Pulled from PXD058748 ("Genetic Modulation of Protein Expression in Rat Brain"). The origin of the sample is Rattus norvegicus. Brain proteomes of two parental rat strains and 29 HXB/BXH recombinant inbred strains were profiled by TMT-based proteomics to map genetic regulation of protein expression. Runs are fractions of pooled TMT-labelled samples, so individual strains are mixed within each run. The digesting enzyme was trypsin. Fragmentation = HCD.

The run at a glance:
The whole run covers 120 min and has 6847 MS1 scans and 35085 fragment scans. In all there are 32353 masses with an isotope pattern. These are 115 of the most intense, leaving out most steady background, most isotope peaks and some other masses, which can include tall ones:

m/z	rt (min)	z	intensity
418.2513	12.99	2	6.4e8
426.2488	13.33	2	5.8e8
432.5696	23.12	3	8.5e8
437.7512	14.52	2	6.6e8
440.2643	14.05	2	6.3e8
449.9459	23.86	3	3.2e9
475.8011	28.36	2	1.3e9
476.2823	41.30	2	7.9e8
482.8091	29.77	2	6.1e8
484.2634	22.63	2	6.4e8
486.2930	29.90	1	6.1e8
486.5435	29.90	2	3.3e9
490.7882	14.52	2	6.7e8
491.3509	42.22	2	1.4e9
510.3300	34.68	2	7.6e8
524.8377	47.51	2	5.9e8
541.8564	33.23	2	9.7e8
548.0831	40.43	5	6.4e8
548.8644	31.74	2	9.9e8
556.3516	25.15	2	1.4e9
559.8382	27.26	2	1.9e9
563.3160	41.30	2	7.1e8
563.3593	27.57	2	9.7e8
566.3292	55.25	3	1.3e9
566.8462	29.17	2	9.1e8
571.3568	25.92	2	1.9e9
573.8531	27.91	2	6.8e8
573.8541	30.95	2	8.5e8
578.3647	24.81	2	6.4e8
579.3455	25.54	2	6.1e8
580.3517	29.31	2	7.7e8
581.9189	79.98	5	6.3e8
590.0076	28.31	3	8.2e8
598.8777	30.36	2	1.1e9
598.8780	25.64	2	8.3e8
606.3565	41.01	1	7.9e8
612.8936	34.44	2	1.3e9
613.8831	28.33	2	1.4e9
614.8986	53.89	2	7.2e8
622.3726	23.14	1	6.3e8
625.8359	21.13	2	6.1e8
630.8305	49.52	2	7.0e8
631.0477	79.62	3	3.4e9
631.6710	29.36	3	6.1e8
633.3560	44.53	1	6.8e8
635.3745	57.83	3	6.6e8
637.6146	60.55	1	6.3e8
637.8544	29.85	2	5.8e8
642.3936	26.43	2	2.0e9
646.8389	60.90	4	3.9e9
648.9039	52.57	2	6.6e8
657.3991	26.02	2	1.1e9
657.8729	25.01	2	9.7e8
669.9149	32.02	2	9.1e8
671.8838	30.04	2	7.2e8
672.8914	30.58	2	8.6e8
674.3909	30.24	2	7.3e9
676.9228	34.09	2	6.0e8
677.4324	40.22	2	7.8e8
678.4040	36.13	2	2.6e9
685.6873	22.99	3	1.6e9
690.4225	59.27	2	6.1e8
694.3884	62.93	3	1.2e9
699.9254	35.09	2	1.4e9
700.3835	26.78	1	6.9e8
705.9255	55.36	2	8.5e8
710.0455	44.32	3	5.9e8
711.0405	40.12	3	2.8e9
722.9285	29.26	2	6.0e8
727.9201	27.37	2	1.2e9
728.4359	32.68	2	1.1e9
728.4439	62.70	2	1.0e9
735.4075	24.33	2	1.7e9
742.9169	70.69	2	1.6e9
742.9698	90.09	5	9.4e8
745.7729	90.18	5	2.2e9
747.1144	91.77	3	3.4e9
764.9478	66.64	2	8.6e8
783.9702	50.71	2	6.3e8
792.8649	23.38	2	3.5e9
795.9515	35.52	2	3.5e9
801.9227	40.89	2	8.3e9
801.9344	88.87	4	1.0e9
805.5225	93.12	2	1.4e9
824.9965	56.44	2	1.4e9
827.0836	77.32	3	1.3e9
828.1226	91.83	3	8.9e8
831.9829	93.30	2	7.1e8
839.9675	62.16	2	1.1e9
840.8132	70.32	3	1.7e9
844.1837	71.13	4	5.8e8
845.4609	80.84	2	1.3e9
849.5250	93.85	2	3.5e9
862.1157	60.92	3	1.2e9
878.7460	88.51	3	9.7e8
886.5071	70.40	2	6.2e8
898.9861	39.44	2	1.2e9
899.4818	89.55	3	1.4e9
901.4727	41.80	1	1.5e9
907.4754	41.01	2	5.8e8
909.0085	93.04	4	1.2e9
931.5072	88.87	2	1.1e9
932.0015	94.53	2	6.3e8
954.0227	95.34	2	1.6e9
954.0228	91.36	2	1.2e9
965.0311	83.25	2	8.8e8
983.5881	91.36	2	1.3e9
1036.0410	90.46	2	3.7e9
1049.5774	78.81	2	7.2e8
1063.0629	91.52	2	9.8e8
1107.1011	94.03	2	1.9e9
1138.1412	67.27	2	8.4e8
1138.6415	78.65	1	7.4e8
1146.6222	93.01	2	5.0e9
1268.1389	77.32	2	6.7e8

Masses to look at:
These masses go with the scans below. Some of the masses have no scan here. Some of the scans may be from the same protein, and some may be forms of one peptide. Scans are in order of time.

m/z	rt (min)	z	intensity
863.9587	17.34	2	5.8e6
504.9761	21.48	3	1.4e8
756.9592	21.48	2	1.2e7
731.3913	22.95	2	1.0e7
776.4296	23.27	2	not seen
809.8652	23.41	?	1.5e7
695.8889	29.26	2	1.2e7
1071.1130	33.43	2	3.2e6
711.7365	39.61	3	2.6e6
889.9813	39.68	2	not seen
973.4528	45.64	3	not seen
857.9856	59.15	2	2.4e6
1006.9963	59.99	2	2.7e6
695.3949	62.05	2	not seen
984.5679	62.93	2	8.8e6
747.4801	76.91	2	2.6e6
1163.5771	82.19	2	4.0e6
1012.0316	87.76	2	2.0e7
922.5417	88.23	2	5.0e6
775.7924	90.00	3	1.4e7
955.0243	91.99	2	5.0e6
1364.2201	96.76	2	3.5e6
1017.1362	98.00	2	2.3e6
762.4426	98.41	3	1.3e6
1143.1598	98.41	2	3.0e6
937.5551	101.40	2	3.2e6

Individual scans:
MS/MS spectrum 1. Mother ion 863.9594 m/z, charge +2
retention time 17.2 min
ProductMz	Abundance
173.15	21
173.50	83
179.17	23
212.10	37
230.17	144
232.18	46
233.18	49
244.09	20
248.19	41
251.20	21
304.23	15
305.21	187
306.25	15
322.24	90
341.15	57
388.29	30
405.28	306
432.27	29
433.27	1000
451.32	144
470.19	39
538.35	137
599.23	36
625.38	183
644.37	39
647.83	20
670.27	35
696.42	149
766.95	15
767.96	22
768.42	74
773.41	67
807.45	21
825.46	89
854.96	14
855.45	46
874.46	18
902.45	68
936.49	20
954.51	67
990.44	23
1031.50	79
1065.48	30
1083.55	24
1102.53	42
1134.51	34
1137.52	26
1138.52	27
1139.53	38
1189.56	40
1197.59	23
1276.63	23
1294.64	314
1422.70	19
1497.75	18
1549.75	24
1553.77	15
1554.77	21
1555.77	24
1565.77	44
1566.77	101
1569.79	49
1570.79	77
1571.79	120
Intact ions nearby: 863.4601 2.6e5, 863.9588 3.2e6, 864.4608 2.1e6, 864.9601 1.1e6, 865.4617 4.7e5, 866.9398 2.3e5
Best match: [TMTpro]-QPNEEEASSK[TMTpro] [confident, 99%]
Protein: Splicing factor 3A subunit 1 (Sf3a1, D3ZQM0)
Annotated peaks: 212.10 -> internal-PN, 244.09 -> internal-NE, 305.21 -> tag ion, 341.15 -> internal-PNE, 405.28 -> a1, 433.27 -> b1, 451.32 -> y1, 470.19 -> internal-PNEE, 538.35 -> y2, 599.23 -> internal-PNEEE, 625.38 -> y3, 644.37 -> b3, 647.83 -> y9²⁺, 670.27 -> internal-PNEEEA, 696.42 -> y4, 773.41 -> b4, 807.45 -> y5-H2O, 825.46 -> y5, 854.96 -> precursor-H2O²⁺, 855.45 -> precursor-NH3²⁺, 874.46 -> a5, 902.45 -> b5, 936.49 -> y6-H2O, 954.51 -> y6, 1031.50 -> b6, 1083.55 -> y7, 1102.53 -> b7, 1189.56 -> b8, 1197.59 -> y8, 1276.63 -> y9-H2O, 1294.64 -> y9

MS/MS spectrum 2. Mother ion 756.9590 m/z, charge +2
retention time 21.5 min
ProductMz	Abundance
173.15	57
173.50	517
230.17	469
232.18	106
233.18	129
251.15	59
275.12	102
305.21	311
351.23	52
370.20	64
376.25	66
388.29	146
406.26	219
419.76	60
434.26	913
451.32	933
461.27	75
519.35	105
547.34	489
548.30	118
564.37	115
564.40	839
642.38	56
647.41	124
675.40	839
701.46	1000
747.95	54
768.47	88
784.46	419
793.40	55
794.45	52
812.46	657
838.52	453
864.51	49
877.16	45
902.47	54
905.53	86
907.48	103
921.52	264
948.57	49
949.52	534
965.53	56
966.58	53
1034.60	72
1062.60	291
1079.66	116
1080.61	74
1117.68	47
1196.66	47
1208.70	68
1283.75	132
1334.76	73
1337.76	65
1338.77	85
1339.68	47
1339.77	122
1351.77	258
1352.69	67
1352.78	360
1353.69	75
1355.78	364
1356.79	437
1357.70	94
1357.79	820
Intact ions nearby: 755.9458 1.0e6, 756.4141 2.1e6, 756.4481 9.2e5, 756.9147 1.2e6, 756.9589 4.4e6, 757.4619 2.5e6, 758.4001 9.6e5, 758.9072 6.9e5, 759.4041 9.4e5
Best match: [TMTpro]-EIQHHLK[TMTpro] [likely, 80%] / [TMTpro]-ELQHHLK[TMTpro] [unlikely, 20%]
The sequence fits with Ile and with Leu.
Protein: Endophilin-A2 (Sh3gl1, O35964) (or a close relative)
Annotated peaks under the best match: 251.15 -> internal-HL, 275.12 -> internal-HH, 305.21 -> tag ion, 406.26 -> a1, 419.76 -> y4²⁺, 434.26 -> b1, 451.32 -> y1, 519.35 -> a2, 547.34 -> b2, 564.40 -> y2, 647.41 -> a3, 675.40 -> b3, 701.46 -> y3, 747.95 -> precursor-H2O²⁺, 784.46 -> a4, 794.45 -> b4-H2O, 812.46 -> b4, 838.52 -> y4, 921.52 -> a5, 949.52 -> b5, 966.58 -> y5, 1034.60 -> a6, 1062.60 -> b6, 1079.66 -> y6

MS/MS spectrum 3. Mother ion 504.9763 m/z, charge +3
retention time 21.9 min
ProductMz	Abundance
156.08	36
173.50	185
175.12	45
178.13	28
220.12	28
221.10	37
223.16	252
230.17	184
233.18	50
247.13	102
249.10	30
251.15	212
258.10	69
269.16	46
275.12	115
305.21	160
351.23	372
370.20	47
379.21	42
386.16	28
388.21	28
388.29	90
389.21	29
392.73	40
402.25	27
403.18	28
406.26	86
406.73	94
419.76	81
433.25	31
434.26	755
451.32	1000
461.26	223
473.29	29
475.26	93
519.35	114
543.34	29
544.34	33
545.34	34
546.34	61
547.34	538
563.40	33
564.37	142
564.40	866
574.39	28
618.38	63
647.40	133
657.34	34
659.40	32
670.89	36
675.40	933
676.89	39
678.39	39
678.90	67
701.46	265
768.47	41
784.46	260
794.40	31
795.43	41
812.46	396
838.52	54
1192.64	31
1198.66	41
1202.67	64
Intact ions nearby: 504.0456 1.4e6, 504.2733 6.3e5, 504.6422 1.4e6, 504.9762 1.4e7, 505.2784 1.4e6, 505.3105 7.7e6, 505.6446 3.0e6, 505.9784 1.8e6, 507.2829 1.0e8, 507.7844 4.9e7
Best match: [TMTpro]-EIQHHLK[TMTpro] [likely, 80%] / [TMTpro]-ELQHHLK[TMTpro] [unlikely, 20%]
The sequence fits with Ile and with Leu.
Protein: Endophilin-A2 (Sh3gl1, O35964) (or a close relative)
Annotated peaks under the best match: 223.16 -> internal-HL-CO, 247.13 -> internal-HH-CO, 251.15 -> internal-HL, 275.12 -> internal-HH, 305.21 -> tag ion, 351.23 -> y3²⁺, 379.21 -> internal-IQH, 388.21 -> internal-HHL, 403.18 -> internal-QHH, 406.26 -> a1, 406.73 -> b4²⁺, 419.76 -> y4²⁺, 434.26 -> b1, 451.32 -> y1, 475.26 -> b5²⁺, 519.35 -> a2, 547.34 -> b2, 564.40 -> y2, 647.40 -> a3, 675.40 -> b3, 701.46 -> y3, 784.46 -> a4, 795.43 -> b4-NH3, 812.46 -> b4, 838.52 -> y4

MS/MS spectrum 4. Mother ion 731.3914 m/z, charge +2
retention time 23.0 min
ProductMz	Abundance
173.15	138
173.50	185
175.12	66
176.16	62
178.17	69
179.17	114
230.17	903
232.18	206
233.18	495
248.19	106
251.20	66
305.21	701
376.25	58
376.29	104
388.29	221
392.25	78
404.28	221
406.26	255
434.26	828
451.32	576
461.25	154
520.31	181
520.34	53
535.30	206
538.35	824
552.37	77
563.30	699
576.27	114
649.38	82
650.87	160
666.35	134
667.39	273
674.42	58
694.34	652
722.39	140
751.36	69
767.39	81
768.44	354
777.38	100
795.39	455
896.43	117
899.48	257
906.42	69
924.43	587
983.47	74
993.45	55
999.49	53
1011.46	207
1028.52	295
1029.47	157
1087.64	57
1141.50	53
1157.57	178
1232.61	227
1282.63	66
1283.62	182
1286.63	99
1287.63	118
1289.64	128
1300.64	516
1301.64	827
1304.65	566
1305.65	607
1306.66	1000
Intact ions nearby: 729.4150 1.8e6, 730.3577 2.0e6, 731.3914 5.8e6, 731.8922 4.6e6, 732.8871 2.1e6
Best match: [TMTpro]-EEMTESK[TMTpro] [confident, 99%]
Protein: U2 snRNP-associated SURP motif-containing protein (U2surp, A0A8I5ZXP5)
Annotated peaks: 305.21 -> tag ion, 406.26 -> a1, 434.26 -> b1, 451.32 -> y1, 520.34 -> y2-H2O, 535.30 -> a2, 538.35 -> y2, 563.30 -> b2, 649.38 -> y3-H2O, 666.35 -> a3, 667.39 -> y3, 694.34 -> b3, 722.39 -> precursor-H2O²⁺, 767.39 -> a4, 768.44 -> y4, 777.38 -> b4-H2O, 795.39 -> b4, 896.43 -> a5, 899.48 -> y5, 906.42 -> b5-H2O, 924.43 -> b5, 983.47 -> a6, 993.45 -> b6-H2O, 1011.46 -> b6, 1028.52 -> y6

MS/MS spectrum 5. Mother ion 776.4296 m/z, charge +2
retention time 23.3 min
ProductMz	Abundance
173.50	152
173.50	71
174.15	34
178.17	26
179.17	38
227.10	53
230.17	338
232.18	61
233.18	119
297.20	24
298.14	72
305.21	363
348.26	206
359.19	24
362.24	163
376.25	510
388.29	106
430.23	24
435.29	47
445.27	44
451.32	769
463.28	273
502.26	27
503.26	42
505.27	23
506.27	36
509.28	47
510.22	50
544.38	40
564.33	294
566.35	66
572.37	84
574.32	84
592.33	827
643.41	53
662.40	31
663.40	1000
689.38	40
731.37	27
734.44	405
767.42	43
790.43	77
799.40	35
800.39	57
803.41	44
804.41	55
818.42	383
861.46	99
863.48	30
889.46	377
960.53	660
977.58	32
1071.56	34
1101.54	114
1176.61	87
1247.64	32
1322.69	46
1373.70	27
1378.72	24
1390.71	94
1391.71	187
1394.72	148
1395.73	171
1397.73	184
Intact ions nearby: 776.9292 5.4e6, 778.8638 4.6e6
Best match: [TMTpro]-ASEPEAPDK[TMTpro] [confident, 99%]
Protein: CDKN2A-interacting protein (Cdkn2aip, Q5U2X0)
Annotated peaks: 227.10 -> internal-EP, 298.14 -> internal-PEA, 305.21 -> tag ion, 348.26 -> a1, 376.25 -> b1, 435.29 -> a2, 445.27 -> b2-H2O, 451.32 -> y1, 463.28 -> b2, 510.22 -> internal-PEAPD, 564.33 -> a3, 566.35 -> y2, 574.32 -> b3-H2O, 592.33 -> b3, 663.40 -> y3, 689.38 -> b4, 734.44 -> y4, 767.42 -> precursor-H2O²⁺, 790.43 -> a5, 818.42 -> b5, 861.46 -> a6, 863.48 -> y5, 889.46 -> b6, 960.53 -> y6, 1071.56 -> y7-H2O, 1101.54 -> b8, 1176.61 -> y8

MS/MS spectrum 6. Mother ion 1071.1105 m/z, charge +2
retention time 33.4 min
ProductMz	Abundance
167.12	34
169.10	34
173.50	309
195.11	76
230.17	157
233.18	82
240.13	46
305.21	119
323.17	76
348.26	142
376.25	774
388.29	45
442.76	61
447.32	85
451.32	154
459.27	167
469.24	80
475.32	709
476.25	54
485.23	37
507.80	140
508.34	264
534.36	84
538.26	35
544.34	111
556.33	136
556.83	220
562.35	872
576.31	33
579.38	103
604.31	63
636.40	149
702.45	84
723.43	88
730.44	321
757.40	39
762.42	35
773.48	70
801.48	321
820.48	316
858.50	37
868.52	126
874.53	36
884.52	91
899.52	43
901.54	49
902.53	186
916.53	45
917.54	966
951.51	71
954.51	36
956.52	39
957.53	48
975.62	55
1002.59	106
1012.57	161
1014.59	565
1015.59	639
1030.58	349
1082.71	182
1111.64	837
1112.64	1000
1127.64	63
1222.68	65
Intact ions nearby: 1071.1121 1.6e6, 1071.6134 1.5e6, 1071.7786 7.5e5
Best match: [TMTpro]-AVSPAATQPPPPSGAGK[TMTpro] [confident, 99%]
Protein: Striated muscle-specific serine/threonine-protein kinase (Speg, Q63638)
Annotated peaks: 167.12 -> internal-PP-CO, 169.10 -> internal-PA, 195.11 -> internal-PP, 240.13 -> internal-PAA, 305.21 -> tag ion, 323.17 -> internal-QPP, 348.26 -> a1, 376.25 -> b1, 447.32 -> a2, 451.32 -> y1, 469.24 -> internal-PAATQ, 475.32 -> b2, 476.25 -> internal-PPPPS, 507.80 -> y8²⁺, 508.34 -> y2, 534.36 -> a3, 544.34 -> b3-H2O, 556.33 -> y9²⁺, 562.35 -> b3, 579.38 -> y3, 636.40 -> y4, 702.45 -> a5, 723.43 -> y5, 730.44 -> b5, 773.48 -> a6, 801.48 -> b6, 820.48 -> y6, 874.53 -> a7, 884.52 -> b7-H2O, 899.52 -> y7-H2O, 902.53 -> b7, 917.54 -> y7, 1002.59 -> a8, 1012.57 -> b8-H2O, 1014.59 -> y8, 1015.59 -> y8 13C, 1030.58 -> b8, 1111.64 -> y9, 1112.64 -> y9 13C, 1127.64 -> b9, 1222.68 -> y10-NH3

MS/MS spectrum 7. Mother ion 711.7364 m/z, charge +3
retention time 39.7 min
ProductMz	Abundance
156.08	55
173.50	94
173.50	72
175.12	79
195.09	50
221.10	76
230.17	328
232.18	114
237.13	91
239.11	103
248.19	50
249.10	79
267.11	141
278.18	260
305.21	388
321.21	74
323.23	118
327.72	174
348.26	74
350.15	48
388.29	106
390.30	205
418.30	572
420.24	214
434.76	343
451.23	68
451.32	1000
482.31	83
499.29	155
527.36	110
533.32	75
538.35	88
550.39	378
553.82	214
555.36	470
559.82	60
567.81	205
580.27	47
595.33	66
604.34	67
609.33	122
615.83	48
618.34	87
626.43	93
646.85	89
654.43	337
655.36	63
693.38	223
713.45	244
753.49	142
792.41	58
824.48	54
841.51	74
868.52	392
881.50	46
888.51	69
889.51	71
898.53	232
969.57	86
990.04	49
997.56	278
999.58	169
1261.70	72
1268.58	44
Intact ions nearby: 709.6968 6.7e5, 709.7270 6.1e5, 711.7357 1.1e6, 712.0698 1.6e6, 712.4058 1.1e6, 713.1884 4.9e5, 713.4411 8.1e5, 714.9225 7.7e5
Best match: [TMTpro]-IHVVDEHTGQYVK[TMTpro] [confident, 99%]
Protein: Jouberin (Ahi1, Q6DTM3)
Annotated peaks: 221.10 -> internal-HT-H2O, 237.13 -> internal-HV, 239.11 -> internal-HT, 249.10 -> internal-EH-H2O, 267.11 -> internal-EH, 278.18 -> b2²⁺, 305.21 -> tag ion, 327.72 -> b3²⁺, 390.30 -> a1, 418.30 -> b1, 434.76 -> b5²⁺, 451.23 -> internal-HVVD, 451.32 -> y1, 499.29 -> b6²⁺, 527.36 -> a2, 550.39 -> y2, 555.36 -> b2, 559.82 -> y7-H2O²⁺, 567.81 -> b7²⁺, 609.33 -> b8-H2O²⁺, 618.34 -> b8²⁺, 626.43 -> a3, 646.85 -> b9²⁺, 654.43 -> b3, 713.45 -> y3, 753.49 -> b4, 792.41 -> b11²⁺, 824.48 -> y4-NH3, 841.51 -> y4, 868.52 -> b5, 881.50 -> y5-NH3, 898.53 -> y5, 969.57 -> a6, 997.56 -> b6, 999.58 -> y6

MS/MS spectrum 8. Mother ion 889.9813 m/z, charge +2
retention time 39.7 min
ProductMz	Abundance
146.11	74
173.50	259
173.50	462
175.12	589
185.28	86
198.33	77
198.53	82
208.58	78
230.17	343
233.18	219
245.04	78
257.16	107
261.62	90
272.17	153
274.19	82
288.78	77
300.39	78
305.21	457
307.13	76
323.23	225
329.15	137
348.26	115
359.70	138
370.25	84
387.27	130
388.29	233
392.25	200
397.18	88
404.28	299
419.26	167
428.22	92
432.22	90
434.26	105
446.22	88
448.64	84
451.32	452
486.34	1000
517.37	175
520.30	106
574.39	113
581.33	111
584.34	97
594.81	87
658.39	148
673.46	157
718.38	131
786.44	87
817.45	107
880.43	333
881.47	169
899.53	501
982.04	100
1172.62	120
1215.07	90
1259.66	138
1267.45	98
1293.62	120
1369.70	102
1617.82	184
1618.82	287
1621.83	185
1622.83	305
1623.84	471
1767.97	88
Best match: [TMTpro]-SQSGTDLQGDVIVR [confident, 99%]
Protein: Unconventional myosin-IXa (Myo9a, Q9Z1N3)
Annotated peaks: 175.12 -> y1, 257.16 -> y2-NH3, 274.19 -> y2, 305.21 -> tag ion, 370.25 -> y3-NH3, 387.27 -> y3, 392.25 -> b1, 486.34 -> y4, 520.30 -> b2, 584.34 -> y5-NH3, 658.39 -> y6, 786.44 -> y7, 880.43 -> b6, 881.47 -> precursor-NH3²⁺, 899.53 -> y8, 1172.62 -> y11, 1259.66 -> y12, 1293.62 -> b10, 1369.70 -> y13-H2O

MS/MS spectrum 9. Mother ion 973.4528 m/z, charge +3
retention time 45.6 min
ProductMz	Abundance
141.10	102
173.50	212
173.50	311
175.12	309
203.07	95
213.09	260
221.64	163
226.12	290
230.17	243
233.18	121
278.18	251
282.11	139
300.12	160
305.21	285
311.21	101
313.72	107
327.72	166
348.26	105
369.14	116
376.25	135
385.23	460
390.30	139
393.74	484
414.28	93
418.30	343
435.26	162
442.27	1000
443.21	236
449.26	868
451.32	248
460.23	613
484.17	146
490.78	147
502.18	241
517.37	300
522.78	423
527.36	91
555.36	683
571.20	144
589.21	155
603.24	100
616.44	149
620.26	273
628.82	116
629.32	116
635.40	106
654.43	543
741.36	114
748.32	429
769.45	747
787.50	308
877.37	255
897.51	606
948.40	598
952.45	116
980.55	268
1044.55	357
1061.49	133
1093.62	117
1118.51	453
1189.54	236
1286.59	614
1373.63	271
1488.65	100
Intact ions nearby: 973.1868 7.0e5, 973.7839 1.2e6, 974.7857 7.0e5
Best match: [TMTpro]-HLVDQM[Oxidation]PDSSDSPAGLAEQC[Carbamidomethyl]PGMR [confident, 99%]
Protein: Cyclin-dependent kinase inhibitor 1B (Cdkn1b, A0ABK0LCD0)
Annotated peaks: 175.12 -> y1, 203.07 -> internal-DS, 213.09 -> internal-PD, 221.64 -> b1²⁺, 226.12 -> internal-PAG, 278.18 -> b2²⁺, 282.11 -> internal-PDS-H2O, 300.12 -> internal-PDS, 305.21 -> tag ion, 327.72 -> b3²⁺, 385.23 -> b4²⁺, 414.28 -> a1, 442.27 -> b1, 443.21 -> y4-NH3, 449.26 -> b5²⁺, 460.23 -> y4, 502.18 -> internal-PDSSD, 522.78 -> b6²⁺, 527.36 -> a2, 555.36 -> b2, 589.21 -> internal-PDSSDS, 603.24 -> y5-NH3, 620.26 -> y5, 628.82 -> b8²⁺, 629.32 -> b8²⁺ 13C, 654.43 -> b3, 748.32 -> y6, 769.45 -> b4, 877.37 -> y7, 897.51 -> b5, 948.40 -> y8, 980.55 -> b6-CH4SO, 1044.55 -> b6, 1061.49 -> y9, 1118.51 -> y10, 1189.54 -> y11, 1286.59 -> y12, 1373.63 -> y13, 1488.65 -> y14

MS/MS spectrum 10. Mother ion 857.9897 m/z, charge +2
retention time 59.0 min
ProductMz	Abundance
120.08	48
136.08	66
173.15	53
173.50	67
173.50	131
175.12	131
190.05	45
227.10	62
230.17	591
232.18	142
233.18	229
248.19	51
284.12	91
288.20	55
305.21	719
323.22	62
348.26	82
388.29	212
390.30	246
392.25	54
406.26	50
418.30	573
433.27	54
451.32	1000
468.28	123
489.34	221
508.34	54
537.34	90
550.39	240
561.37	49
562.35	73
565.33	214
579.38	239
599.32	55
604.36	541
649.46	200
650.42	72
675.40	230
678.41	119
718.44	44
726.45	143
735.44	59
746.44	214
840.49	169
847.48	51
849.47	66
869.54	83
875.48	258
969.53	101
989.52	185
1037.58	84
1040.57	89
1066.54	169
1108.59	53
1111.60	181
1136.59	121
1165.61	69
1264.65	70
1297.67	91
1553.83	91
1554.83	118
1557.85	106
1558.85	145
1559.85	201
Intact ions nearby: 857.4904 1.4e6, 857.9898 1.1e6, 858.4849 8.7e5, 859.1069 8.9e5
Best match: [TMTpro]-LADAAENFQK[TMTpro] [probable, 90%]
Protein: Voltage-dependent calcium channel subunit alpha-2/delta-2 (Cacna2d2, Q8CFG6)
Annotated peaks: 120.08 -> imm(F), 305.21 -> tag ion, 390.30 -> a1, 418.30 -> b1, 451.32 -> y1, 489.34 -> b2, 561.37 -> y2-H2O, 562.35 -> y2-NH3, 579.38 -> y2, 604.36 -> b3, 675.40 -> b4, 718.44 -> a5, 726.45 -> y3, 746.44 -> b5, 840.49 -> y4, 847.48 -> a6, 849.47 -> precursor-NH3²⁺, 875.48 -> b6, 969.53 -> y5, 989.52 -> b7, 1040.57 -> y6, 1108.59 -> a8, 1111.60 -> y7, 1136.59 -> b8, 1264.65 -> b9, 1297.67 -> y9

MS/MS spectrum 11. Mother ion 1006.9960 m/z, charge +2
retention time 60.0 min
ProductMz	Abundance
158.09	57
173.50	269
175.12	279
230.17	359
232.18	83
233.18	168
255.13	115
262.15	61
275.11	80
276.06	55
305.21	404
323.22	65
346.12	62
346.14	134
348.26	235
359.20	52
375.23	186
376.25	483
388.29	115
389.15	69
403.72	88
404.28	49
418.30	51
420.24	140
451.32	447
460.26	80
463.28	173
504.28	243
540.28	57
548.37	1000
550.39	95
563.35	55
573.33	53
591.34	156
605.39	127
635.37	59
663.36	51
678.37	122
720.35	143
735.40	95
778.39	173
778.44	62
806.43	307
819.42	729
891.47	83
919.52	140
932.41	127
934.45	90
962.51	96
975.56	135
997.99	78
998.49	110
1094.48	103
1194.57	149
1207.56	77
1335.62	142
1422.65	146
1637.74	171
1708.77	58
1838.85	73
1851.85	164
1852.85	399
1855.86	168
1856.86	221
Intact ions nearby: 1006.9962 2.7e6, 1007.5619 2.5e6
Best match: [TMTpro]-ASQSGALC[Carbamidomethyl]DVSEELSR [confident, 99%]
Protein: Taxilin alpha (Txlna, B2GV14)
Annotated peaks: 158.09 -> y1-NH3, 175.12 -> y1, 262.15 -> y2, 276.06 -> internal-C[Carbamidomethyl]D, 305.21 -> tag ion, 346.12 -> internal-SEE, 348.26 -> a1, 375.23 -> y3, 376.25 -> b1, 389.15 -> internal-LC[Carbamidomethyl]D, 463.28 -> b2, 504.28 -> y4, 563.35 -> a3, 573.33 -> b3-H2O, 591.34 -> b3, 678.37 -> b4, 720.35 -> y6, 735.40 -> b5, 778.44 -> a6, 806.43 -> b6, 819.42 -> y7, 919.52 -> b7, 934.45 -> y8, 997.99 -> precursor-H2O²⁺, 998.49 -> precursor-NH3²⁺, 1094.48 -> y9, 1194.57 -> b9, 1207.56 -> y10, 1335.62 -> y12, 1422.65 -> y13, 1637.74 -> y15

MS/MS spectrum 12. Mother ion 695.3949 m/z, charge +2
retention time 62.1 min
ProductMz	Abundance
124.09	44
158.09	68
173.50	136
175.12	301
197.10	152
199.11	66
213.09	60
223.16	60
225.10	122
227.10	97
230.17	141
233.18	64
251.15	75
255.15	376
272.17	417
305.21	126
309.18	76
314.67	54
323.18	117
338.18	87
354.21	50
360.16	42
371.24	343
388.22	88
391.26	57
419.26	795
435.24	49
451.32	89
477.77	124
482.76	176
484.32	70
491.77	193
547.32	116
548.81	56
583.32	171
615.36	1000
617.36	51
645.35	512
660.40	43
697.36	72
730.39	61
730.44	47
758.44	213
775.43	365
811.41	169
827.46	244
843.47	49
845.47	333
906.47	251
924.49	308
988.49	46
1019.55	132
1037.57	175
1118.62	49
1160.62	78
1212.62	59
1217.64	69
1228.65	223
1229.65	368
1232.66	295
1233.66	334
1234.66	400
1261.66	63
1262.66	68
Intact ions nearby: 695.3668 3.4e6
Best match: [TMTpro]-NQIDMLVPR [confident, 99%]
Protein: Mitofusin-2 (Mfn2, Q8R500)
Annotated peaks: 158.09 -> y1-NH3, 175.12 -> y1, 255.15 -> y2-NH3, 272.17 -> y2, 305.21 -> tag ion, 354.21 -> y3-NH3, 360.16 -> internal-IDM, 371.24 -> y3, 391.26 -> a1, 419.26 -> b1, 484.32 -> y4, 547.32 -> b2, 615.36 -> y5, 660.40 -> b3, 730.39 -> y6, 775.43 -> b4, 843.47 -> y7, 906.47 -> b5, 1019.55 -> b6, 1118.62 -> b7
Likely co-fragmented peptide: [TMTpro]-NPEISHLLNNPDIM[Oxidation]R [z=3] - 435.24 -> y3, 645.35 -> b3, 758.44 -> b4, 845.47 -> b5, 988.49 -> y8

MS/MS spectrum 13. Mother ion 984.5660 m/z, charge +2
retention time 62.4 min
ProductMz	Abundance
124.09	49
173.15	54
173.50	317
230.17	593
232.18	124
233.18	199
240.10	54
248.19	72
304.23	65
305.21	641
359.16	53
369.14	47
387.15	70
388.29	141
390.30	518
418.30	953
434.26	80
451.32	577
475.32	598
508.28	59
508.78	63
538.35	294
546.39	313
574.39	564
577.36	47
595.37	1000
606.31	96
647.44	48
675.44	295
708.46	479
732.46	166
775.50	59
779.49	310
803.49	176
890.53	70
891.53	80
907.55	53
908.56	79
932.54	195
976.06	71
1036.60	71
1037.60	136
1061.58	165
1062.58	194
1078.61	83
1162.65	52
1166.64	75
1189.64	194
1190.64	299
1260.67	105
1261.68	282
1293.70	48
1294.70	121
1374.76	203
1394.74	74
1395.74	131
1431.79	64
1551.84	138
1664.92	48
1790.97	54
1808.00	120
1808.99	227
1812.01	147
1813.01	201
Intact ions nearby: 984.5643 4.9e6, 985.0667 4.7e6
Best match: [TMTpro]-LGVTGAEEQALGSK[TMTpro] [confident, 99%]
Protein: STE20-like serine/threonine-protein kinase (Slk, O08815)
Annotated peaks: 305.21 -> tag ion, 359.16 -> internal-TGAE, 369.14 -> internal-EEQ-H2O, 387.15 -> internal-EEQ, 390.30 -> a1, 418.30 -> b1, 451.32 -> y1, 475.32 -> b2, 538.35 -> y2, 546.39 -> a3, 574.39 -> b3, 577.36 -> y3-H2O, 595.37 -> y3, 647.44 -> a4, 675.44 -> b4, 708.46 -> y4, 732.46 -> b5, 775.50 -> a6, 779.49 -> y5, 803.49 -> b6, 890.53 -> y6-NH3, 907.55 -> y6, 932.54 -> b7, 1036.60 -> y7, 1061.58 -> b8, 1062.58 -> b8 13C, 1189.64 -> b9, 1260.67 -> b10, 1293.70 -> y10, 1394.74 -> y11

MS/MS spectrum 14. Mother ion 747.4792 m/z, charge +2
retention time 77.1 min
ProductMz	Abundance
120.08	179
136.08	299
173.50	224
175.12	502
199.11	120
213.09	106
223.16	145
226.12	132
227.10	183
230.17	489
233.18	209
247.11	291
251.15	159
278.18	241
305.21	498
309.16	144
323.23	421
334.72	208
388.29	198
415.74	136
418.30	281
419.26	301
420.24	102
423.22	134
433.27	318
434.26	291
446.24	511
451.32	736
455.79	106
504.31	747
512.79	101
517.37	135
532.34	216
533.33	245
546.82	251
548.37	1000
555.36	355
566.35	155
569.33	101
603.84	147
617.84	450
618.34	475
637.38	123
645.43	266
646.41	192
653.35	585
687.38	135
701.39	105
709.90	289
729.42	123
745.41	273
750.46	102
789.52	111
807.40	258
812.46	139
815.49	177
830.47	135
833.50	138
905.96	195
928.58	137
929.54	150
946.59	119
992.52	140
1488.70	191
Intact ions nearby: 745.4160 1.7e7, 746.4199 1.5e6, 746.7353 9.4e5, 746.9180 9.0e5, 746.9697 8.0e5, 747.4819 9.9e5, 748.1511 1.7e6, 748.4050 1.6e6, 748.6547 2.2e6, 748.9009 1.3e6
Best match: [TMTpro]-NLLSTLPK[TMTpro] [confident, 99%]
Protein: Leucine rich repeats and calponin homology domain containing 2 (Lrch2, A0ABK0LZI9)
Annotated peaks: 305.21 -> tag ion, 419.26 -> b1, 451.32 -> y1, 532.34 -> b2, 548.37 -> y2, 645.43 -> b3, 815.49 -> b5-H2O, 833.50 -> b5, 928.58 -> b6-H2O, 946.59 -> b6

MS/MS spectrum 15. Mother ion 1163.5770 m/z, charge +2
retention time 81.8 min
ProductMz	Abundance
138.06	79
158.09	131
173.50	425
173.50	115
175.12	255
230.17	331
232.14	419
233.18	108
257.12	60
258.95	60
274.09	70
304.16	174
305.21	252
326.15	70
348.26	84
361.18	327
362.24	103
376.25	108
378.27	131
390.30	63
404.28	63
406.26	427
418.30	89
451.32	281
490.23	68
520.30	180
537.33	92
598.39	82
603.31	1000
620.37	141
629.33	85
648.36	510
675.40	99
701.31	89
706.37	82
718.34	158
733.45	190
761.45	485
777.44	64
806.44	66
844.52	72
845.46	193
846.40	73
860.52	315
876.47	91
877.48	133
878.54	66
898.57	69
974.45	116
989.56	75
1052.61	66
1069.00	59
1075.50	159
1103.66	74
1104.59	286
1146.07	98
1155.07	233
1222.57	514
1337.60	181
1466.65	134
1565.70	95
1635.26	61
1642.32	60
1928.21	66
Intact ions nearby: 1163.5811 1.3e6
Best match: [TMTpro]-TNQLVEDFTQQDLEEGR [confident, 99%]
Protein: Chondroitin sulfate proteoglycan 4 (Cspg4, Q00657)
Annotated peaks: 158.09 -> y1-NH3, 175.12 -> y1, 232.14 -> y2, 257.12 -> internal-QQ, 305.21 -> tag ion, 361.18 -> y3, 378.27 -> a1, 406.26 -> b1, 490.23 -> y4, 520.30 -> b2, 603.31 -> y5, 620.37 -> a3, 648.36 -> b3, 701.31 -> y6-NH3, 718.34 -> y6, 733.45 -> a4, 761.45 -> b4, 846.40 -> y7, 860.52 -> b5, 974.45 -> y8, 989.56 -> b6, 1075.50 -> y9, 1104.59 -> b7, 1155.07 -> precursor-NH3²⁺, 1222.57 -> y10, 1337.60 -> y11, 1466.65 -> y12, 1565.70 -> y13

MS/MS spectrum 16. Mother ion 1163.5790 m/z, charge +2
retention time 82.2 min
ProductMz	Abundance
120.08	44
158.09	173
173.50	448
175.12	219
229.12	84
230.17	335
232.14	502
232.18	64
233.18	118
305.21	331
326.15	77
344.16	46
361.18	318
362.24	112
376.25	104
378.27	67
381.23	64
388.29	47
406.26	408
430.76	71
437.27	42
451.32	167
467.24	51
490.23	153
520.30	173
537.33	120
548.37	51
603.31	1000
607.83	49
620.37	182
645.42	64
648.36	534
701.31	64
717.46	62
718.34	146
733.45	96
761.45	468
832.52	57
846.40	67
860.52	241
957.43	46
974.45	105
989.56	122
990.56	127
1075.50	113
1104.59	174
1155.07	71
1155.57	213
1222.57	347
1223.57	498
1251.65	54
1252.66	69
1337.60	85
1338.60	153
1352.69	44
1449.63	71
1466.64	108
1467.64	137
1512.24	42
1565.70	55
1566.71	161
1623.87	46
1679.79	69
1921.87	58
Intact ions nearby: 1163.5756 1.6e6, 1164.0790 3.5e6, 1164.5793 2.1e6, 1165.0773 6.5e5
The same precursor as scan 15 and at about the same time. Shared peaks include scan 15's y6, y7, y8, y9, y10, y11, y12 and y13.
Best match: [TMTpro]-TNQLVEDFTQQDLEEGR [confident, 99%]
Protein: Chondroitin sulfate proteoglycan 4 (Cspg4, Q00657)
Annotated peaks: 120.08 -> imm(F), 158.09 -> y1-NH3, 175.12 -> y1, 229.12 -> internal-VE, 232.14 -> y2, 305.21 -> tag ion, 344.16 -> y3-NH3, 361.18 -> y3, 378.27 -> a1, 406.26 -> b1, 490.23 -> y4, 520.30 -> b2, 603.31 -> y5, 620.37 -> a3, 648.36 -> b3, 701.31 -> y6-NH3, 718.34 -> y6, 733.45 -> a4, 761.45 -> b4, 832.52 -> a5, 846.40 -> y7, 860.52 -> b5, 957.43 -> y8-NH3, 974.45 -> y8, 989.56 -> b6, 990.56 -> b6 13C, 1075.50 -> y9, 1104.59 -> b7, 1155.07 -> precursor-NH3²⁺, 1222.57 -> y10, 1223.57 -> y10 13C, 1251.65 -> b8, 1252.66 -> b8 13C, 1337.60 -> y11, 1352.69 -> b9, 1466.64 -> y12, 1467.64 -> y12 13C, 1565.70 -> y13

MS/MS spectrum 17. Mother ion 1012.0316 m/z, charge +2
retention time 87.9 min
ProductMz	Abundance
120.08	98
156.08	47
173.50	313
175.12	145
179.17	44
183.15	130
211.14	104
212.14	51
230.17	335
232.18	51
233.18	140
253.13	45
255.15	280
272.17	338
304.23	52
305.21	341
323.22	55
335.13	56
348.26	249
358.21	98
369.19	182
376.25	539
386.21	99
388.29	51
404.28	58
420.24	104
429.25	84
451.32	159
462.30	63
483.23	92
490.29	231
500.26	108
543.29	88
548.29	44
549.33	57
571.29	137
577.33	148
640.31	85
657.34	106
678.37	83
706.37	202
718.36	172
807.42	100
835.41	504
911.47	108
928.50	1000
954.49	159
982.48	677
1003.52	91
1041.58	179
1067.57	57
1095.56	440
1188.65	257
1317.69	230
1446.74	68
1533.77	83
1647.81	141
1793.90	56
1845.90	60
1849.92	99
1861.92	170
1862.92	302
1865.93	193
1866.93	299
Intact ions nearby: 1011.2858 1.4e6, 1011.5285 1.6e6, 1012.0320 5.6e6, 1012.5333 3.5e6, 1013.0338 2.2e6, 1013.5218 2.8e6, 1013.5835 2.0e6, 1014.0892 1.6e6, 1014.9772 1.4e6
Best match: [TMTpro]-ANSEEFIPIFANNPR [confident, 99%]
Protein: Vacuolar protein sorting-associated protein 11 homolog (Vps11, D3ZTB4)
Annotated peaks: 120.08 -> imm(F), 175.12 -> y1, 183.15 -> internal-IP-CO, 211.14 -> internal-IP, 255.15 -> y2-NH3, 272.17 -> y2, 305.21 -> tag ion, 348.26 -> a1, 358.21 -> internal-FIP, 369.19 -> y3-NH3, 376.25 -> b1, 386.21 -> y3, 429.25 -> internal-PIFA, 462.30 -> a2, 483.23 -> y4-NH3, 490.29 -> b2, 500.26 -> y4, 543.29 -> internal-PIFAN, 549.33 -> a3, 571.29 -> y5, 577.33 -> b3, 657.34 -> internal-PIFANN, 678.37 -> a4, 706.37 -> b4, 718.36 -> y6, 807.42 -> a5, 835.41 -> b5, 911.47 -> y8-NH3, 928.50 -> y8, 954.49 -> a6, 982.48 -> b6, 1003.52 -> precursor-NH3²⁺, 1041.58 -> y9, 1067.57 -> a7, 1095.56 -> b7, 1188.65 -> y10, 1317.69 -> y11, 1446.74 -> y12, 1533.77 -> y13, 1647.81 -> y14

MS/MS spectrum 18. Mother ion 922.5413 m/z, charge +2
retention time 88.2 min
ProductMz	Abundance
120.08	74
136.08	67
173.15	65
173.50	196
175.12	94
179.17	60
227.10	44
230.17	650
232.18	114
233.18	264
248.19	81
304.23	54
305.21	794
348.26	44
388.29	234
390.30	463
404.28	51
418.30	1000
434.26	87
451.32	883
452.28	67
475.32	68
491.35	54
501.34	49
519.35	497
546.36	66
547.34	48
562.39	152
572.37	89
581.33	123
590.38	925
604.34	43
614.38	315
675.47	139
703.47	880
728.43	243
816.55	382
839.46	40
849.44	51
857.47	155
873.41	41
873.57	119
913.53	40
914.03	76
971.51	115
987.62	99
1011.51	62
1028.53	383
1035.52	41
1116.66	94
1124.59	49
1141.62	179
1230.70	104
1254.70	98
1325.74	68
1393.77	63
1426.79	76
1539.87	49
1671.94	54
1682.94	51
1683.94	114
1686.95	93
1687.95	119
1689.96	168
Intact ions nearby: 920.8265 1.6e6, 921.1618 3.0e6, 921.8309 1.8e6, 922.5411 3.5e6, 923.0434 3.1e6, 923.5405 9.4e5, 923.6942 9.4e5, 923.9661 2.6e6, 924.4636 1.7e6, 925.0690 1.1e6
Best match: [TMTpro]-LTALLGNENYK[TMTpro] [confident, 99%]
Protein: Kinesin-associated protein 3 (Kifap3, A0A0G2K0P1)
Annotated peaks: 136.08 -> imm(Y), 305.21 -> tag ion, 390.30 -> a1, 418.30 -> b1, 451.32 -> y1, 491.35 -> a2, 501.34 -> b2-H2O, 519.35 -> b2, 562.39 -> a3, 572.37 -> b3-H2O, 590.38 -> b3, 614.38 -> y2, 675.47 -> a4, 703.47 -> b4, 728.43 -> y3, 816.55 -> b5, 839.46 -> y4-H2O, 857.47 -> y4, 873.57 -> b6, 913.53 -> precursor-H2O²⁺, 914.03 -> precursor-NH3²⁺, 971.51 -> y5, 987.62 -> b7, 1011.51 -> y6-NH3, 1028.53 -> y6, 1116.66 -> b8, 1124.59 -> y7-NH3, 1141.62 -> y7, 1230.70 -> b9, 1254.70 -> y8, 1325.74 -> y9, 1393.77 -> b10, 1426.79 -> y10

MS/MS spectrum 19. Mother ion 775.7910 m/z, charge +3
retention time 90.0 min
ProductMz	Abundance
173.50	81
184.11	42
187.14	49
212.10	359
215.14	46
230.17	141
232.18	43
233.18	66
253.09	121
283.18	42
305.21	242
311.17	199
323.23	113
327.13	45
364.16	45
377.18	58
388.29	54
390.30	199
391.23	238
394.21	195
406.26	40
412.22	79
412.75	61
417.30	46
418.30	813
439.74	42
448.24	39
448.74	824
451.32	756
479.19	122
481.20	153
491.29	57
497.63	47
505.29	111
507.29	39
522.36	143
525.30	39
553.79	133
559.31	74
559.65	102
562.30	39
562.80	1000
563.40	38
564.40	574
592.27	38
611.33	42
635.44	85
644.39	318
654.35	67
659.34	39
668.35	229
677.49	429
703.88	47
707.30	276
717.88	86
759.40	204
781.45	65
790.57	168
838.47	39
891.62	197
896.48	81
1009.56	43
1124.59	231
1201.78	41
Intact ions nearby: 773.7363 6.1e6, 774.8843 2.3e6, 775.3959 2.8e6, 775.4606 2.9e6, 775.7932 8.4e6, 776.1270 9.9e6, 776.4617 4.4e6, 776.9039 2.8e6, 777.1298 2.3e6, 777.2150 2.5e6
Best match: [TMTpro]-IPEHDLDPNVTIILK[TMTpro] [confident, 99%]
Protein: Ribosome-binding protein 1 (Rrbp1, F1M853)
Annotated peaks: 184.11 -> internal-PN-CO, 187.14 -> internal-TI-CO, 212.10 -> internal-PN, 215.14 -> internal-TI, 253.09 -> internal-HD, 305.21 -> tag ion, 311.17 -> internal-PNV, 327.13 -> internal-DPN, 364.16 -> internal-PEH, 390.30 -> a1, 391.23 -> b4²⁺, 412.22 -> internal-PNVT, 418.30 -> b1, 439.74 -> b5-H2O²⁺, 448.74 -> b5²⁺, 451.32 -> y1, 479.19 -> internal-PEHD, 481.20 -> internal-HDLD, 505.29 -> b6²⁺, 525.30 -> internal-PNVTI, 553.79 -> b7-H2O²⁺, 562.80 -> b7²⁺, 564.40 -> y2, 592.27 -> internal-PEHDL, 611.33 -> b8²⁺, 644.39 -> b3, 659.34 -> b9-H2O²⁺, 668.35 -> b9²⁺, 677.49 -> y3, 707.30 -> internal-PEHDLD, 717.88 -> b10²⁺, 759.40 -> b11-H2O²⁺, 781.45 -> b4, 790.57 -> y4, 891.62 -> y5, 896.48 -> b5, 1009.56 -> b6, 1124.59 -> b7, 1201.78 -> y8

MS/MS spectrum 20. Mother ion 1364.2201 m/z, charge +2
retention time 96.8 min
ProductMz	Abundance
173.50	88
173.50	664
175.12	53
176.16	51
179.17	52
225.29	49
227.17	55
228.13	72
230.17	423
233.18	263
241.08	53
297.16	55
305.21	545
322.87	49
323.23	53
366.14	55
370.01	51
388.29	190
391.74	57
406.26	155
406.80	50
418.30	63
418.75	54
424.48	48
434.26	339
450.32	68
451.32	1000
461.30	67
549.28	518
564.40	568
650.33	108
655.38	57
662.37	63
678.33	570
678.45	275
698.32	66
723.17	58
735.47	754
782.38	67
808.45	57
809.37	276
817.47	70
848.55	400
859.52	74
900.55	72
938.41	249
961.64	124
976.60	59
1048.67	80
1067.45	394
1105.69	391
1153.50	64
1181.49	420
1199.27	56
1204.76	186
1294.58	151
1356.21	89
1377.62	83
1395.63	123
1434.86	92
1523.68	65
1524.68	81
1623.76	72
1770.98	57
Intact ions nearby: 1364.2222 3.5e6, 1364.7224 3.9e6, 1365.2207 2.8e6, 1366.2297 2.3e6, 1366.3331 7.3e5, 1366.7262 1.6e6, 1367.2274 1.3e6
Best match: [TMTpro]-EDEMEENLTQVGSILGNLK[TMTpro] [confident, 99%]
Protein: Synaptosomal-associated protein 23 (Snap23, O70377)
Annotated peaks: 227.17 -> internal-IL, 228.13 -> internal-NL, 305.21 -> tag ion, 406.26 -> a1, 434.26 -> b1, 451.32 -> y1, 549.28 -> b2, 564.40 -> y2, 650.33 -> a3, 678.33 -> b3, 678.45 -> y3, 735.47 -> y4, 809.37 -> b4, 848.55 -> y5, 938.41 -> b5, 961.64 -> y6, 1048.67 -> y7, 1067.45 -> b6, 1105.69 -> y8, 1153.50 -> a7, 1181.49 -> b7, 1204.76 -> y9, 1294.58 -> b8, 1377.62 -> b9-H2O, 1395.63 -> b9, 1523.68 -> b10, 1524.68 -> b10 13C

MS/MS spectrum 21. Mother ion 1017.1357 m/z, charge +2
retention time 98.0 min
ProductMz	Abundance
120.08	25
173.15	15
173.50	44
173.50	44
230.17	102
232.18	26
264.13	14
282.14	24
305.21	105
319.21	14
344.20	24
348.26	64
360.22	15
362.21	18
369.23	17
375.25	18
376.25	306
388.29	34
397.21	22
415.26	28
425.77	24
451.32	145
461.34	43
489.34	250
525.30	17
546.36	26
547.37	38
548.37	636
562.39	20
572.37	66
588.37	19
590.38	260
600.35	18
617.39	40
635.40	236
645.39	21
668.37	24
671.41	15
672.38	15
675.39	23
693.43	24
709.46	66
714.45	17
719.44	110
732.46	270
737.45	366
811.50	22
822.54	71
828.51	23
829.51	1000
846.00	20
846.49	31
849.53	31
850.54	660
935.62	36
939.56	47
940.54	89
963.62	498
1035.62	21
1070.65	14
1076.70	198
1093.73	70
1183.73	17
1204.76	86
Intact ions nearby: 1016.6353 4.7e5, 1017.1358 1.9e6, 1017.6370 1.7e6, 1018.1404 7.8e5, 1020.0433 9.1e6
Best match: [TMTpro]-ALTFLLLQPPSPK[TMTpro] [confident, 99%]
Protein: WD repeat-containing protein 7 (Wdr7, Q9ERH3)
Annotated peaks: 120.08 -> imm(F), 264.13 -> internal-PPS-H2O, 282.14 -> internal-PPS, 305.21 -> tag ion, 344.20 -> internal-LTF-H2O, 348.26 -> a1, 362.21 -> internal-LTF, 376.25 -> b1, 451.32 -> y1, 461.34 -> a2, 489.34 -> b2, 548.37 -> y2, 562.39 -> a3, 572.37 -> b3-H2O, 590.38 -> b3, 617.39 -> y3-H2O, 635.40 -> y3, 709.46 -> a4, 714.45 -> y4-H2O, 719.44 -> b4-H2O, 732.46 -> y4, 737.45 -> b4, 811.50 -> y5-H2O, 822.54 -> a5, 829.51 -> y5, 850.54 -> b5, 935.62 -> a6, 939.56 -> y6-H2O, 940.54 -> y6-NH3, 963.62 -> b6, 1070.65 -> y7, 1076.70 -> b7, 1183.73 -> y8, 1204.76 -> b8

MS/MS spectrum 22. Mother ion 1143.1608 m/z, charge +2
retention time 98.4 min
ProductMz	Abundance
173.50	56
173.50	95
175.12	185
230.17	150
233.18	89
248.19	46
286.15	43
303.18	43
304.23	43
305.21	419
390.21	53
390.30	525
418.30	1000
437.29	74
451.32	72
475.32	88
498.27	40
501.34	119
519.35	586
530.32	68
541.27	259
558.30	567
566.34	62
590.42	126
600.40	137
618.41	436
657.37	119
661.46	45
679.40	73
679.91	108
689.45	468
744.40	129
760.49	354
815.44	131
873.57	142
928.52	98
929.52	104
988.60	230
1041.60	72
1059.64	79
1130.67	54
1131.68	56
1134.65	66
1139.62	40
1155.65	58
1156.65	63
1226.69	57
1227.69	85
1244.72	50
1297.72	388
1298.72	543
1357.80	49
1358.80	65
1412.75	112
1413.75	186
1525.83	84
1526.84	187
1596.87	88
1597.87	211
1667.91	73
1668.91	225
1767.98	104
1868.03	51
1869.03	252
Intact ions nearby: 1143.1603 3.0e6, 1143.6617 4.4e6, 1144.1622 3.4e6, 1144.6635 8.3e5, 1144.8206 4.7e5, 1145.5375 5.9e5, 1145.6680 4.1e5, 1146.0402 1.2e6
Best match: [TMTpro]-ITVAALDAANLLASVPASQR [confident, 99%]
Protein: Chondroitin sulfate proteoglycan 4 (Cspg4, Q00657)
Annotated peaks: 175.12 -> y1, 286.15 -> y2-NH3, 303.18 -> y2, 305.21 -> tag ion, 390.21 -> y3, 390.30 -> a1, 418.30 -> b1, 501.34 -> b2-H2O, 519.35 -> b2, 541.27 -> y5-NH3, 558.30 -> y5, 590.42 -> a3, 600.40 -> b3-H2O, 618.41 -> b3, 657.37 -> y6, 661.46 -> a4, 689.45 -> b4, 744.40 -> y7, 760.49 -> b5, 815.44 -> y8, 873.57 -> b6, 928.52 -> y9, 929.52 -> y9 13C, 988.60 -> b7, 1041.60 -> y10, 1059.64 -> b8, 1130.67 -> b9, 1131.68 -> b9 13C, 1134.65 -> precursor-NH3²⁺, 1155.65 -> y11, 1156.65 -> y11 13C, 1226.69 -> y12, 1227.69 -> b10-NH3, 1244.72 -> b10, 1297.72 -> y13, 1298.72 -> y13 13C, 1357.80 -> b11, 1358.80 -> b11 13C, 1412.75 -> y14, 1413.75 -> y14 13C, 1525.83 -> y15, 1596.87 -> y16, 1667.91 -> y17, 1868.03 -> y19

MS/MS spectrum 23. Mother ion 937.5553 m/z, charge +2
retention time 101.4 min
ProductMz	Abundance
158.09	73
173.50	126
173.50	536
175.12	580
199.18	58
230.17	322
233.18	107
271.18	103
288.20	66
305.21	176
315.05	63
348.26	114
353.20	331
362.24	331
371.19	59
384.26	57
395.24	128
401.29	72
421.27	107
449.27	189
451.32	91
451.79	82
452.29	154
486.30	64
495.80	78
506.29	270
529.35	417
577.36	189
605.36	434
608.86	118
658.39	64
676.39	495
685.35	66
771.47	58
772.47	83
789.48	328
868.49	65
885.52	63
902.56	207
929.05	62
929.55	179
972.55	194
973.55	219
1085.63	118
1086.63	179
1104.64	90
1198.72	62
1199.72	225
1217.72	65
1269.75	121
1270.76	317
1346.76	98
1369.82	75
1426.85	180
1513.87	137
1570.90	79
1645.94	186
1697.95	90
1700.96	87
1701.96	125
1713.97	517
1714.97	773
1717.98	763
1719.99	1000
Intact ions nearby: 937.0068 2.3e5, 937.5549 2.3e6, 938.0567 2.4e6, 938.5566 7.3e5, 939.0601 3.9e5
Best match: [TMTpro]-GSGVALLSNLEQLLR [confident, 99%]
Protein: Trimeric intracellular cation channel type A (Tmem38a, A6ZIQ8)
Annotated peaks: 158.09 -> y1-NH3, 175.12 -> y1, 271.18 -> y2-NH3, 288.20 -> y2, 305.21 -> tag ion, 362.24 -> b1, 371.19 -> internal-LEQ, 384.26 -> y3-NH3, 401.29 -> y3, 421.27 -> a2, 449.27 -> b2, 506.29 -> b3, 529.35 -> y4, 577.36 -> a4, 605.36 -> b4, 658.39 -> y5, 676.39 -> b5, 771.47 -> y6, 789.48 -> b6, 868.49 -> y7-NH3, 885.52 -> y7, 902.56 -> b7, 929.05 -> precursor-NH3²⁺, 972.55 -> y8, 973.55 -> y8 13C, 1085.63 -> y9, 1198.72 -> y10, 1269.75 -> y11

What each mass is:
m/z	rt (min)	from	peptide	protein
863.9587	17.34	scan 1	[TMTpro]-QPNEEEASSK[TMTpro]	Sf3a1
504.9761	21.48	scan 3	[TMTpro]-EIQHHLK[TMTpro] (I or L uncertain)	Sh3gl1 (or a close relative)
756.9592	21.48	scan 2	[TMTpro]-EIQHHLK[TMTpro] (I or L uncertain)	Sh3gl1 (or a close relative)
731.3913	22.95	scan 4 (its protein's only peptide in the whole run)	[TMTpro]-EEMTESK[TMTpro]	U2surp (rests on one peptide)
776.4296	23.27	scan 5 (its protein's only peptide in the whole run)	[TMTpro]-ASEPEAPDK[TMTpro]	Cdkn2aip (rests on one peptide)
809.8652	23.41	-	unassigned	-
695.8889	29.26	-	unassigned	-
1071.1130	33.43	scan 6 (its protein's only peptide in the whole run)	[TMTpro]-AVSPAATQPPPPSGAGK[TMTpro]	Speg (rests on one peptide)
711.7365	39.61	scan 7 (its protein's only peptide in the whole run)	[TMTpro]-IHVVDEHTGQYVK[TMTpro]	Ahi1 (rests on one peptide)
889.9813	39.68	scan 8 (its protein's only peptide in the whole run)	[TMTpro]-SQSGTDLQGDVIVR	Myo9a (rests on one peptide)
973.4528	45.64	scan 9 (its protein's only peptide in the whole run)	[TMTpro]-HLVDQM[Oxidation]PDSSDSPAGLAEQC[Carbamidomethyl]PGMR	Cdkn1b (rests on one peptide)
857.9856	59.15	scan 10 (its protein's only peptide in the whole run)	[TMTpro]-LADAAENFQK[TMTpro]	Cacna2d2 (rests on one peptide)
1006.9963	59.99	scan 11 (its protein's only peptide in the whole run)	[TMTpro]-ASQSGALC[Carbamidomethyl]DVSEELSR	Txlna (rests on one peptide)
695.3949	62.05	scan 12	[TMTpro]-NQIDMLVPR	Mfn2
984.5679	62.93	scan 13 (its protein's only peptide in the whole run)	[TMTpro]-LGVTGAEEQALGSK[TMTpro]	Slk (rests on one peptide)
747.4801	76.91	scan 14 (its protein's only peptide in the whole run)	[TMTpro]-NLLSTLPK[TMTpro]	Lrch2 (rests on one peptide)
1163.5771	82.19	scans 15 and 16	[TMTpro]-TNQLVEDFTQQDLEEGR	Cspg4
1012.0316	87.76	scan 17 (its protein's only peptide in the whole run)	[TMTpro]-ANSEEFIPIFANNPR	Vps11 (rests on one peptide)
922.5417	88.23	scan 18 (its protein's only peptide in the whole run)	[TMTpro]-LTALLGNENYK[TMTpro]	Kifap3 (rests on one peptide)
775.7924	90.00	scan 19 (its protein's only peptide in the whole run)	[TMTpro]-IPEHDLDPNVTIILK[TMTpro]	Rrbp1 (rests on one peptide)
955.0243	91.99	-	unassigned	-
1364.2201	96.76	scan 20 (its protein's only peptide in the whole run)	[TMTpro]-EDEMEENLTQVGSILGNLK[TMTpro]	Snap23 (rests on one peptide)
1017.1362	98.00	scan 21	[TMTpro]-ALTFLLLQPPSPK[TMTpro]	Wdr7
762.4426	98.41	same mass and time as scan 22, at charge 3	[TMTpro]-ITVAALDAANLLASVPASQR	Cspg4
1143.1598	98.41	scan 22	[TMTpro]-ITVAALDAANLLASVPASQR	Cspg4
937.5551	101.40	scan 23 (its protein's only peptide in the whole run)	[TMTpro]-GSGVALLSNLEQLLR	Tmem38a (rests on one peptide)

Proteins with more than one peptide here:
- Scans 15, 16 and 22: 2 peptides of Chondroitin sulfate proteoglycan 4 (Cspg4, Q00657). These scans cover residues 1727-1746 and 2110-2126 of its 2326 residues.